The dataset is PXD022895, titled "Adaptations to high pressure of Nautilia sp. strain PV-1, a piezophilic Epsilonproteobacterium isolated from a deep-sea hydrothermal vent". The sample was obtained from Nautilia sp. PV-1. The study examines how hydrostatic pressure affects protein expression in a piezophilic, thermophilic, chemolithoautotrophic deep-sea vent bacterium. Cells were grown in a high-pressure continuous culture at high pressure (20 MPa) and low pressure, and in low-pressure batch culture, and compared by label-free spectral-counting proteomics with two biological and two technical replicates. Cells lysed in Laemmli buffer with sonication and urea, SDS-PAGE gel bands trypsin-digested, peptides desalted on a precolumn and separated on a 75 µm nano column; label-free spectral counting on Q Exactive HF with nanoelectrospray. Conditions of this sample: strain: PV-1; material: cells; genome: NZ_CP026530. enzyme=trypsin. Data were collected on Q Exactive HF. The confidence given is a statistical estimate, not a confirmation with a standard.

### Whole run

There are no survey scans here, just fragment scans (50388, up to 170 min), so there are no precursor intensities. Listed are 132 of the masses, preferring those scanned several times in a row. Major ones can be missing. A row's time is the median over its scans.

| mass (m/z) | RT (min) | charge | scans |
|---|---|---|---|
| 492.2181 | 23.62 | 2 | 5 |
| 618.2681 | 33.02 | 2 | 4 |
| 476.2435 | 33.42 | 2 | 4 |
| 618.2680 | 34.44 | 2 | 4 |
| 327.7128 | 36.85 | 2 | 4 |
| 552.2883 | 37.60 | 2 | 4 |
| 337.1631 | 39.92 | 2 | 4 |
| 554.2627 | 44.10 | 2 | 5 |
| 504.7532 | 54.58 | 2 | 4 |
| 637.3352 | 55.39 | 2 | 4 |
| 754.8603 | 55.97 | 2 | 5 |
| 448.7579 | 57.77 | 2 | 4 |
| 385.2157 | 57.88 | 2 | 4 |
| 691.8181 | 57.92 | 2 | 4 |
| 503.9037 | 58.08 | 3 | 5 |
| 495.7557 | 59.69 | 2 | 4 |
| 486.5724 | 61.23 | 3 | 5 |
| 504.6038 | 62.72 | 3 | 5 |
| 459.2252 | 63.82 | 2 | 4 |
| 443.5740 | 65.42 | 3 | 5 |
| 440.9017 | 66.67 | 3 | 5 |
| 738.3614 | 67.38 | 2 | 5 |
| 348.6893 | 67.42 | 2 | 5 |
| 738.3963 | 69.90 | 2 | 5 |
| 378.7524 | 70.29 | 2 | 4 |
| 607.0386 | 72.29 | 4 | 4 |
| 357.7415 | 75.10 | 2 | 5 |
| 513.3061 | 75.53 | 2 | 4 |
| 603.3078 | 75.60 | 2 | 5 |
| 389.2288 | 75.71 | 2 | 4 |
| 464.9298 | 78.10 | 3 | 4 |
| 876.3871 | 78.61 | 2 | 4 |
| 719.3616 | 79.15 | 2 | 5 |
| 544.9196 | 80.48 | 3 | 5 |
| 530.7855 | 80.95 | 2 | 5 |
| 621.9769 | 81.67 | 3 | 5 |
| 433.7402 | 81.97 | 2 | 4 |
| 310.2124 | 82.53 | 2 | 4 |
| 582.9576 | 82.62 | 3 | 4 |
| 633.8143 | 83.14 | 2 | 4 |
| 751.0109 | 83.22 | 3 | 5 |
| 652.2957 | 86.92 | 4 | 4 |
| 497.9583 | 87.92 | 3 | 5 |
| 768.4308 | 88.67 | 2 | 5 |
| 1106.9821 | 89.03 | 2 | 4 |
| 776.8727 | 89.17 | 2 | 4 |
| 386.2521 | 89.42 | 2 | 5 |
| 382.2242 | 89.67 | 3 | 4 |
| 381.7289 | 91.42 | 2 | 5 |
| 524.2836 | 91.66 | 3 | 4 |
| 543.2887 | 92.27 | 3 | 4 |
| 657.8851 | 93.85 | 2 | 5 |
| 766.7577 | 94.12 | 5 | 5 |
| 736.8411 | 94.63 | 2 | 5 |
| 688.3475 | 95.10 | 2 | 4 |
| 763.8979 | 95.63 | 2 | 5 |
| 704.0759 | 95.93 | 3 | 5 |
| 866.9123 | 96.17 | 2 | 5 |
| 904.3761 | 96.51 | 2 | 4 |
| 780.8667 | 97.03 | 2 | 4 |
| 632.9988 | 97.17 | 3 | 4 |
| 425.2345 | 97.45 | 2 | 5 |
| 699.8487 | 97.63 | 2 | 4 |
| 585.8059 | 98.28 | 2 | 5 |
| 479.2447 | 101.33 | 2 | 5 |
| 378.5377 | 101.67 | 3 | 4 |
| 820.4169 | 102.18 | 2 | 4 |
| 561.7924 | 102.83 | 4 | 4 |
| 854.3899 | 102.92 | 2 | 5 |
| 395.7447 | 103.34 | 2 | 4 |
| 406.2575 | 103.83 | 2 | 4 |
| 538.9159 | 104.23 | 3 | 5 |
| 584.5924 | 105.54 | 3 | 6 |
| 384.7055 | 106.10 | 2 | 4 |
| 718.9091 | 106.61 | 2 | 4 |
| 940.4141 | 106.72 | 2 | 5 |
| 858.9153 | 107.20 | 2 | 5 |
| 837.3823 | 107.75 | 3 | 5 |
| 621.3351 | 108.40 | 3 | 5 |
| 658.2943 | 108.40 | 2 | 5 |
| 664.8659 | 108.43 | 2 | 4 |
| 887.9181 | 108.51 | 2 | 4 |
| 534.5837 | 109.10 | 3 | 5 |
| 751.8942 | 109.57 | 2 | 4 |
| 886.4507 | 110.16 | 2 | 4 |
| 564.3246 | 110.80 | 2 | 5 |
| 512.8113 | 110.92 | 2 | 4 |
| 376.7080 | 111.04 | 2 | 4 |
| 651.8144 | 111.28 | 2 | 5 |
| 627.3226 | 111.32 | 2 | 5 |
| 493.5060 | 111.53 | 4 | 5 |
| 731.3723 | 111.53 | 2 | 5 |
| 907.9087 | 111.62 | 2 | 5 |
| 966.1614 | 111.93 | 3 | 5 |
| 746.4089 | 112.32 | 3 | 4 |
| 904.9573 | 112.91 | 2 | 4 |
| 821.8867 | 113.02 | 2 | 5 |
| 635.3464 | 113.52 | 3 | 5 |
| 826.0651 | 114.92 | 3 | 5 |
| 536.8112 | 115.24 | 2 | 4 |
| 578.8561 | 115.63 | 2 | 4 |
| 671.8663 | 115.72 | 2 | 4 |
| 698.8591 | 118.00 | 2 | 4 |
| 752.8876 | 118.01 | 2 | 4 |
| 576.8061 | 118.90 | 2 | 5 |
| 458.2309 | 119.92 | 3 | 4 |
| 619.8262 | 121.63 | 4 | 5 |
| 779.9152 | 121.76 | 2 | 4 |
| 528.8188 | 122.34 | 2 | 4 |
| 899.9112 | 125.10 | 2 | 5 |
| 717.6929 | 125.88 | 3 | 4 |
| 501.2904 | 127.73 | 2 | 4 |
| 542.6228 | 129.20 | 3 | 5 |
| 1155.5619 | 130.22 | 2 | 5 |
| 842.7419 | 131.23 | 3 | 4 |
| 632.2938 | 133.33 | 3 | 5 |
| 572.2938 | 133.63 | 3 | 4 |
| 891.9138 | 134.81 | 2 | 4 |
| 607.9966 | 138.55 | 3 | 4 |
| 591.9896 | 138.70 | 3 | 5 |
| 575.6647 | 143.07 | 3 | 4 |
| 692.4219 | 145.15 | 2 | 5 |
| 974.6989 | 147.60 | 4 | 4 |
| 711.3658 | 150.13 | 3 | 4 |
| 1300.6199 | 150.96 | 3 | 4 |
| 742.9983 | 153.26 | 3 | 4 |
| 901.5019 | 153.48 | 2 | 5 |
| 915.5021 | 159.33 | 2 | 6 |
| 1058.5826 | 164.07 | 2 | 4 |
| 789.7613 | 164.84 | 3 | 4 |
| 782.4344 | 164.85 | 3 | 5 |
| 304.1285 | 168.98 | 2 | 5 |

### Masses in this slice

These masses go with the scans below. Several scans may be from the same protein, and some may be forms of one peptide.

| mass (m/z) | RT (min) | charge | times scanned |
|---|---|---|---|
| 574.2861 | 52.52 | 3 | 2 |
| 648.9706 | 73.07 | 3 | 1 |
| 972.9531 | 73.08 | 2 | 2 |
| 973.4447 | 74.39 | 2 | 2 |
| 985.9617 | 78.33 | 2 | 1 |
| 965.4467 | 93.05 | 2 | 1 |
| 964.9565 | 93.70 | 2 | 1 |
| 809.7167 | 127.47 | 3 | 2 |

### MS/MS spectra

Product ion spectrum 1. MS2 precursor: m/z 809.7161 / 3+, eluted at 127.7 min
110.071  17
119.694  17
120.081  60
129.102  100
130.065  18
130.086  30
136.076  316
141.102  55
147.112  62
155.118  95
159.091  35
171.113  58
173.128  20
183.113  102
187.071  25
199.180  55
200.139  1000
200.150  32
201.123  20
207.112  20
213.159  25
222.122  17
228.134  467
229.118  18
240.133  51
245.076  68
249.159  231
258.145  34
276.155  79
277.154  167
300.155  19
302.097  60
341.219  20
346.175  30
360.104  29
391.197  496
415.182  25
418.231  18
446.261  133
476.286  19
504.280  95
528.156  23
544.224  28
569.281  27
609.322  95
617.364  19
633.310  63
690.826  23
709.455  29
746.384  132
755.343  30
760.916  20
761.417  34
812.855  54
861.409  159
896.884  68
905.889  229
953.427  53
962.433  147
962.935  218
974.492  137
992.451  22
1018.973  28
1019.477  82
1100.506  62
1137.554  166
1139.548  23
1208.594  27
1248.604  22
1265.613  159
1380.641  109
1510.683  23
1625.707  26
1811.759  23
Fragment annotation: [(147.112, "y1 +K"), (276.155, "y2 +E"), (446.261, "y4 +GL"), (609.322, "y5 +Y"), (746.384, "y6 +H"), (861.409, "y7 +D"), (974.492, "y8 +I"), (1137.554, "y9 +Y"), (569.281, "y9²⁺"), (1208.594, "y10 +A"), (1265.613, "y11 +G"), (633.310, "y11²⁺"), (1380.641, "y12 +N[Deamidated]"), (690.826, "y12²⁺"), (755.343, "y13²⁺ +E"), (812.855, "y14²⁺ +D"), (905.889, "y16²⁺ +GE"), (962.433, "y17²⁺ +L"), (1018.973, "y18²⁺ +I"), (1100.506, "y19²⁺ +Y"), (228.134, "b2 +NI"), (391.197, "b3 +Y"), (504.280, "b4 +I"), (617.364, "b5 +L"), (129.102, "y1-H2O"), (130.086, "y1-NH3"), (258.145, "y2-H2O"), (896.884, "y16-H2O²⁺"), (953.427, "y17-H2O²⁺"), (200.139, "a2"), (476.286, "a4"), (171.113, "internal-LG"), (187.071, "internal-GE"), (201.123, "internal-ID-CO"), (229.118, "internal-ID"), (245.076, "internal-ED"), (249.159, "internal-IY-CO"), (277.154, "internal-IY"), (300.155, "internal-LGE"), (302.097, "internal-GED"), (360.104, "internal-DEN[Deamidated]"), (415.182, "internal-LGED"), (110.071, "imm. H"), (136.076, "imm. Y"), (962.935, "y17²⁺ M+1")]
Plausible peptides:
* NIYILGEDEN[Deamidated]GAYIDHYGLEK - 99%
Protein: DNA-directed RNA polymerase subunit beta (rpoB, B9L7J6, Nautilia profundicola)

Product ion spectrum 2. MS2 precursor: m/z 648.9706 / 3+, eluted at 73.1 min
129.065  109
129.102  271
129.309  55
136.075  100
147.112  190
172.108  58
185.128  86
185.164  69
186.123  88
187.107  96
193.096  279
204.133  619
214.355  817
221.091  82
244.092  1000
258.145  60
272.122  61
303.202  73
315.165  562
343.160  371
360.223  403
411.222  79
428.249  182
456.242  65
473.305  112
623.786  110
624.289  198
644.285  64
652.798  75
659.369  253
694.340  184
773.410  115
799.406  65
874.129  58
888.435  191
Fragment annotation: [(147.112, "y1 +K"), (204.133, "y2 +G"), (303.202, "y3 +V"), (360.223, "y4 +G"), (473.305, "y5 +L"), (659.369, "y7 +GE"), (773.410, "y8 +N"), (888.435, "y9 +D"), (623.786, "y12²⁺ +PNM[Oxidation]"), (129.065, "b2 +AG"), (244.092, "b3 +D"), (343.160, "b4 +V"), (456.242, "b5 +I"), (129.102, "y1-H2O"), (186.123, "y2-H2O"), (187.107, "y2-NH3"), (315.165, "a4"), (428.249, "a5"), (185.128, "internal-IA"), (272.122, "internal-GDV")]
Plausible peptides:
* AGDVIADGPNM[Oxidation]DNGELGVGK - 99%
Protein: DNA-directed RNA polymerase subunit beta (rpoB, B9L7J6, Nautilia profundicola)

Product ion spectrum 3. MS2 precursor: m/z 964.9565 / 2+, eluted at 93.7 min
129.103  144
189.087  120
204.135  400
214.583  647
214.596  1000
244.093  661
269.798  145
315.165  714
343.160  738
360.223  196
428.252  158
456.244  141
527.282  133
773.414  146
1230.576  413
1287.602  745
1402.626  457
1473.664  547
Compared with scan 2, the neutral mass is about 15.99 Da lighter. Recurring here: scan 2's b3, b4, b5, y2, y4 and y8.
Fragment annotation: [(204.135, "y2 +GK"), (360.223, "y4 +GV"), (773.414, "y8"), (1230.576, "y12"), (1287.602, "y13 +G"), (1402.626, "y14 +D"), (1473.664, "y15 +A"), (244.093, "b3 +AGD"), (343.160, "b4 +V"), (456.244, "b5 +I"), (527.282, "b6 +A"), (129.103, "y1-H2O"), (315.165, "a4"), (428.252, "a5")]
Plausible peptides:
* AGDVIADGPNMDNGELGVGK - 90%
Protein: DNA-directed RNA polymerase subunit beta (rpoB, B9L7J6, Nautilia profundicola)

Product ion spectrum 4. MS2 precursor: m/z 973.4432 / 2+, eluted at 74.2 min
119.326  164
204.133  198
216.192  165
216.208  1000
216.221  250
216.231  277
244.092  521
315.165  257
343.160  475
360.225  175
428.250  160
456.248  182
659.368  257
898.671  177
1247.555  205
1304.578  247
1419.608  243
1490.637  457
Relative to scan 2, the neutral mass is about 0.98 Da heavier. Recurring here: that scan's b3, b4, b5, y2, y4 and y7.
Fragment annotation: [(204.133, "y2 +GK"), (360.225, "y4 +GV"), (659.368, "y7 +GEL"), (1247.555, "y12"), (1304.578, "y13 +G"), (1419.608, "y14 +D"), (1490.637, "y15 +A"), (244.092, "b3 +AGD"), (343.160, "b4 +V"), (456.248, "b5 +I"), (315.165, "a4"), (428.250, "a5")]
Plausible peptides:
* AGDVIADGPNM[Oxidation]DN[Deamidated]GELGVGK - 80%
* AGDVIADGPN[Deamidated]M[Oxidation]DNGELGVGK - 10%
Protein: DNA-directed RNA polymerase subunit beta (rpoB, B9L7J6, Nautilia profundicola)

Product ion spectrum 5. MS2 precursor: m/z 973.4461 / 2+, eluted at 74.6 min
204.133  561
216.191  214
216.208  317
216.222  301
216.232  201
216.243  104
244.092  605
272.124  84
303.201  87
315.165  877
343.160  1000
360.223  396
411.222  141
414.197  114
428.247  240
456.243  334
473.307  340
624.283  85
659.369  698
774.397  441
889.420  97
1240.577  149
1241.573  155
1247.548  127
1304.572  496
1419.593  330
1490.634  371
Compared with scan 2, this peptide measures about 0.99 Da heavier. Shared peaks include scan 2's b3, b4, b5, y2, y3, y4, y5 and y7. Moved by the same mass, divided by the ion's charge: scan 2's y8 to 774.397, y9 to 889.420, y12²⁺ to 624.283.
Fragment annotation: [(204.133, "y2 +GK"), (303.201, "y3 +V"), (360.223, "y4 +G"), (473.307, "y5 +L"), (659.369, "y7 +GE"), (774.397, "y8 +N[Deamidated]"), (889.420, "y9 +D"), (1247.548, "y12 +PNM[Oxidation]"), (624.283, "y12²⁺"), (1304.572, "y13 +G"), (1419.593, "y14 +D"), (1490.634, "y15 +A"), (244.092, "b3 +AGD"), (343.160, "b4 +V"), (456.243, "b5 +I"), (1240.577, "y13-CH4SO"), (315.165, "a4"), (428.247, "a5"), (272.124, "internal-GDV"), (1241.573, "y13-CH4SO M+1")]
Plausible peptides:
* AGDVIADGPNM[Oxidation]DN[Deamidated]GELGVGK - 99%
Protein: DNA-directed RNA polymerase subunit beta (rpoB, B9L7J6, Nautilia profundicola)

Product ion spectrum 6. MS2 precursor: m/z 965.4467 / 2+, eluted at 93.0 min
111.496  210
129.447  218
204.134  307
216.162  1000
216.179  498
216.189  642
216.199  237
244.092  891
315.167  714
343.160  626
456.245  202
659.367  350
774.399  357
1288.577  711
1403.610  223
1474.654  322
Compared with scan 3, this peptide measures about 0.98 Da heavier. The peaks in common include scan 3's b3, b4, b5 and y2. Shifted by that mass: that scan's y8 to 774.399, y13 to 1288.577, y14 to 1403.610, y15 to 1474.654.
Fragment annotation: [(204.134, "y2 +GK"), (659.367, "y7"), (774.399, "y8 +N[Deamidated]"), (1288.577, "y13"), (1403.610, "y14 +D"), (1474.654, "y15 +A"), (244.092, "b3 +AGD"), (343.160, "b4 +V"), (456.245, "b5 +I"), (315.167, "a4")]
Plausible peptides:
* AGDVIADGPNMDN[Deamidated]GELGVGK - 90%
Protein: DNA-directed RNA polymerase subunit beta (rpoB, B9L7J6, Nautilia profundicola)

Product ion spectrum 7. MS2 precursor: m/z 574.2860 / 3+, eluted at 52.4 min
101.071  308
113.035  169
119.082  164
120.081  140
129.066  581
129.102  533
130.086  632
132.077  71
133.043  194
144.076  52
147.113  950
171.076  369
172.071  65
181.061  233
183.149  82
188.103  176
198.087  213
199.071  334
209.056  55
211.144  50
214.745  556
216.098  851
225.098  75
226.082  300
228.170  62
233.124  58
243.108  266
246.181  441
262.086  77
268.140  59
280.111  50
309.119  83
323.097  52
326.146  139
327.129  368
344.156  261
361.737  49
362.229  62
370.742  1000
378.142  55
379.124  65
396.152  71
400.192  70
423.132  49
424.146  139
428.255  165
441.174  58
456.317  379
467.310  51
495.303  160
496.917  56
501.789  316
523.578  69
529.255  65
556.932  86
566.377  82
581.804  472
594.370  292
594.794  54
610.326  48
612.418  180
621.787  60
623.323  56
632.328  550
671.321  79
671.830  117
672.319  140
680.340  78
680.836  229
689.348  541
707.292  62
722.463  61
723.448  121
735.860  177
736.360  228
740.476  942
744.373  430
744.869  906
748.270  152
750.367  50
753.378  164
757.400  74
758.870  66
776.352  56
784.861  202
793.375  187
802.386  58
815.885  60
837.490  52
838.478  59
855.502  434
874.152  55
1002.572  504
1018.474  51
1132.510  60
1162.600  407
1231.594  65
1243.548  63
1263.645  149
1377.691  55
Fragment annotation: [(147.113, "y1 +K"), (246.181, "y2 +V"), (456.317, "y4 +PI"), (612.418, "y5 +R"), (740.476, "y6 +Q"), (370.742, "y6²⁺"), (855.502, "y7 +D"), (428.255, "y7²⁺"), (1002.572, "y8 +F"), (501.789, "y8²⁺"), (1162.600, "y9 +C[Carbamidomethyl]"), (581.804, "y9²⁺"), (1263.645, "y10 +T"), (632.328, "y10²⁺"), (1377.691, "y11 +N"), (689.348, "y11²⁺"), (753.378, "y12²⁺ +Q"), (216.098, "b2 +TN"), (344.156, "b3 +Q"), (129.102, "y1-H2O"), (130.086, "y1-NH3"), (228.170, "y2-H2O"), (723.448, "y6-NH3"), (362.229, "y6-NH3²⁺"), (837.490, "y7-H2O"), (838.478, "y7-NH3"), (623.323, "y10-H2O²⁺"), (680.340, "y11-H2O²⁺"), (680.836, "y11-NH3²⁺"), (744.373, "y12-H2O²⁺"), (744.869, "y12-NH3²⁺"), (198.087, "b2-H2O"), (199.071, "b2-NH3"), (326.146, "b3-H2O"), (327.129, "b3-NH3"), (441.174, "b4-NH3"), (188.103, "a2"), (183.149, "internal-PI-CO"), (211.144, "internal-PI"), (243.108, "internal-NQ"), (262.086, "internal-TC[Carbamidomethyl]"), (400.192, "internal-DQR"), (423.132, "internal-C[Carbamidomethyl]FD"), (495.303, "internal-QRPI"), (101.071, "imm. Q"), (120.081, "imm. F"), (133.043, "imm. C(cam)")]
Plausible peptides:
* TNQNTC[Carbamidomethyl]FDQRPIVK - 99%
Protein: DNA-directed RNA polymerase subunit beta (rpoB, B9L7J6, Nautilia profundicola)

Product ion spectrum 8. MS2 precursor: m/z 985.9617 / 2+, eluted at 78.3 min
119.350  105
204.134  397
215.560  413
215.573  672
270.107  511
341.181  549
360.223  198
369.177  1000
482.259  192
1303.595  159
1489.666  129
Fragment annotation: [(204.134, "y2 +GK"), (360.223, "y4 +GV"), (1303.595, "y13"), (1489.666, "y15 +AD"), (270.107, "b3 +[Delta:H(2)C(2)]-AGD"), (369.177, "b4 +V"), (482.259, "b5 +I"), (341.181, "a4")]
Plausible peptides:
* [Delta:H(2)C(2)]-AGDVIADGPNM[Oxidation]DNGELGVGK - 40%
Protein: DNA-directed RNA polymerase subunit beta (rpoB, B9L7J6, Nautilia profundicola), if the peptide is right

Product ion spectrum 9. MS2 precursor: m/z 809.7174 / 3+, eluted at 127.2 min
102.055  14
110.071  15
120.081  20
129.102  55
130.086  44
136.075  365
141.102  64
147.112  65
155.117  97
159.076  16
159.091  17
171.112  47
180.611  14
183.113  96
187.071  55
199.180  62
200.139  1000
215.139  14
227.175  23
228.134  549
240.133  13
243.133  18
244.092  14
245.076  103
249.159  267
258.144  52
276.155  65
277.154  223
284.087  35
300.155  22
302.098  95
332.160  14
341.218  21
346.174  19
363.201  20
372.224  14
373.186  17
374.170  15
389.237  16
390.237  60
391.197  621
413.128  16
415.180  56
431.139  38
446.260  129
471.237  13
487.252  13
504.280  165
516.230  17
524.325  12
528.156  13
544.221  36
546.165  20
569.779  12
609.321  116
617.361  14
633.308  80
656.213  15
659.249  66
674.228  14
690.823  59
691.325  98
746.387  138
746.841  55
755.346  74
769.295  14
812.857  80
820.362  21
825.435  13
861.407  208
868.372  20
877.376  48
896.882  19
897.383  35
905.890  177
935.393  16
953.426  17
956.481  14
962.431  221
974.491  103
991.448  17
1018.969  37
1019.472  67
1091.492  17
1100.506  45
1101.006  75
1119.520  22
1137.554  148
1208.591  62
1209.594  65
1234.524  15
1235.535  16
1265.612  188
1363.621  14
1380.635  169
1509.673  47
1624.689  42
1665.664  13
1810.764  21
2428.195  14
The same precursor as scan 1 and at about the same time. The peaks in common include that scan's y12, y12²⁺, y13²⁺, y14²⁺, y16²⁺, y17²⁺, y18²⁺ and y19²⁺.
Fragment annotation: [(147.112, "y1 +K"), (276.155, "y2 +E"), (389.237, "y3 +L"), (446.260, "y4 +G"), (609.321, "y5 +Y"), (746.387, "y6 +H"), (861.407, "y7 +D"), (974.491, "y8 +I"), (1137.554, "y9 +Y"), (1208.591, "y10 +A"), (1265.612, "y11 +G"), (633.308, "y11²⁺"), (1380.635, "y12 +N[Deamidated]"), (690.823, "y12²⁺"), (1509.673, "y13 +E"), (755.346, "y13²⁺"), (812.857, "y14²⁺ +D"), (877.376, "y15²⁺ +E"), (1810.764, "y16 +G"), (905.890, "y16²⁺"), (962.431, "y17²⁺ +L"), (1018.969, "y18²⁺ +I"), (1100.506, "y19²⁺ +Y"), (228.134, "b2 +NI"), (391.197, "b3 +Y"), (504.280, "b4 +I"), (617.361, "b5 +L"), (991.448, "b17²⁺"), (129.102, "y1-H2O"), (130.086, "y1-NH3"), (258.144, "y2-H2O"), (956.481, "y8-H2O"), (1363.621, "y12-NH3"), (868.372, "y15-H2O²⁺"), (896.882, "y16-H2O²⁺"), (897.383, "y16-NH3²⁺"), (953.426, "y17-H2O²⁺"), (1091.492, "y19-H2O²⁺"), (373.186, "b3-H2O"), (374.170, "b3-NH3"), (487.252, "b4-NH3"), (200.139, "a2"), (363.201, "a3"), (159.076, "internal-GE-CO"), (171.112, "internal-LG"), (187.071, "internal-GE"), (199.180, "internal-IL-CO"), (215.139, "internal-LE-CO"), (227.175, "internal-IL"), (243.133, "internal-LE"), (244.092, "internal-N[Deamidated]GA"), (245.076, "internal-ED"), (249.159, "internal-IY-CO"), (277.154, "internal-IY"), (284.087, "internal-GED-H2O"), (300.155, "internal-LGE"), (302.098, "internal-GED"), (390.237, "internal-IYI"), (415.180, "internal-LGED"), (431.139, "internal-GEDE"), (471.237, "internal-HYGL"), (102.055, "imm. E"), (110.071, "imm. H"), (136.075, "imm. Y"), (691.325, "y12²⁺ M+1"), (1019.472, "y18²⁺ M+1"), (1101.006, "y19²⁺ M+1"), (1209.594, "y10 M+1")]
Plausible peptides:
* NIYILGEDEN[Deamidated]GAYIDHYGLEK - 99%
Protein: DNA-directed RNA polymerase subunit beta (rpoB, B9L7J6, Nautilia profundicola)

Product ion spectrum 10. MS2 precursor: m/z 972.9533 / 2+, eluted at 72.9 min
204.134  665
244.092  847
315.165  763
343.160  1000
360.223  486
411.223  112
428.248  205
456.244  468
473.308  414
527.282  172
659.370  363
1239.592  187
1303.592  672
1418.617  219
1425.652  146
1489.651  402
The same neutral mass as scan 2, at another charge and at about the same time. Shared peaks include scan 2's b3, b4, b5, y2, y4, y5 and y7.
Fragment annotation: [(204.134, "y2 +GK"), (360.223, "y4 +GV"), (473.308, "y5 +L"), (659.370, "y7 +GE"), (1303.592, "y13"), (1418.617, "y14 +D"), (1489.651, "y15 +A"), (244.092, "b3 +AGD"), (343.160, "b4 +V"), (456.244, "b5 +I"), (527.282, "b6 +A"), (1239.592, "y13-CH4SO"), (1425.652, "y15-CH4SO"), (315.165, "a4"), (428.248, "a5")]
Plausible peptides:
* AGDVIADGPNM[Oxidation]DNGELGVGK - 90%
Protein: DNA-directed RNA polymerase subunit beta (rpoB, B9L7J6, Nautilia profundicola)

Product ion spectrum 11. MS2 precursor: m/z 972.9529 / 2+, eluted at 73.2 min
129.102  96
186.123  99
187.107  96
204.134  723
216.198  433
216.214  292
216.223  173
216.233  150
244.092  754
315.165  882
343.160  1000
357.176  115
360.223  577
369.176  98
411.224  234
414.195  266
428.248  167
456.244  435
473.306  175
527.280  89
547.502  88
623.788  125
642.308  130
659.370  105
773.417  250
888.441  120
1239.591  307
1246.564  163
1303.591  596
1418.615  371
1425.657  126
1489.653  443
The same precursor as scan 10 and at about the same time. Shared peaks include that scan's b6, y2, y4, y5, y7, y13, y14 and y15.
Fragment annotation: [(204.134, "y2 +GK"), (360.223, "y4 +GV"), (473.306, "y5 +L"), (659.370, "y7 +GE"), (773.417, "y8 +N"), (888.441, "y9 +D"), (1246.564, "y12 +PNM[Oxidation]"), (623.788, "y12²⁺"), (1303.591, "y13 +G"), (1418.615, "y14 +D"), (1489.653, "y15 +A"), (244.092, "b3 +AGD"), (343.160, "b4 +V"), (456.244, "b5 +I"), (527.280, "b6 +A"), (642.308, "b7 +D"), (129.102, "y1-H2O"), (186.123, "y2-H2O"), (187.107, "y2-NH3"), (1239.591, "y13-CH4SO"), (1425.657, "y15-CH4SO"), (315.165, "a4"), (428.248, "a5"), (357.176, "internal-IADG"), (414.195, "internal-NGEL")]
Plausible peptides:
* AGDVIADGPNM[Oxidation]DNGELGVGK - 99%
Protein: DNA-directed RNA polymerase subunit beta (rpoB, B9L7J6, Nautilia profundicola)

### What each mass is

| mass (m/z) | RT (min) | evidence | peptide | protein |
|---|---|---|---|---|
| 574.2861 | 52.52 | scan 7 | TNQNTC[Carbamidomethyl]FDQRPIVK | rpoB |
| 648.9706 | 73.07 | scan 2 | AGDVIADGPNM[Oxidation]DNGELGVGK | rpoB |
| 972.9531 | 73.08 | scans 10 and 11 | AGDVIADGPNM[Oxidation]DNGELGVGK | rpoB |
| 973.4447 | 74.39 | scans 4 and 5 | AGDVIADGPNM[Oxidation]DN[Deamidated]GELGVGK | rpoB |
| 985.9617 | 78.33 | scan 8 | [Delta:H(2)C(2)]-AGDVIADGPNM[Oxidation]DNGELGVGK (only a guess) | rpoB, if the peptide is right |
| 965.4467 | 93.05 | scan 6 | AGDVIADGPNMDN[Deamidated]GELGVGK | rpoB |
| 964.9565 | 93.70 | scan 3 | AGDVIADGPNMDNGELGVGK | rpoB |
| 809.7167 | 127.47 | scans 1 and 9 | NIYILGEDEN[Deamidated]GAYIDHYGLEK | rpoB |

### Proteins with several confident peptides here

- Scans 1, 2, 3, 4, 5, 6, 7, 9, 10 and 11: 3 peptides of DNA-directed RNA polymerase subunit beta (rpoB, B9L7J6, Nautilia profundicola). These scans cover residues 744-764, 768-781 and 788-807 of its 1379 residues. Scan 8 may belong here too.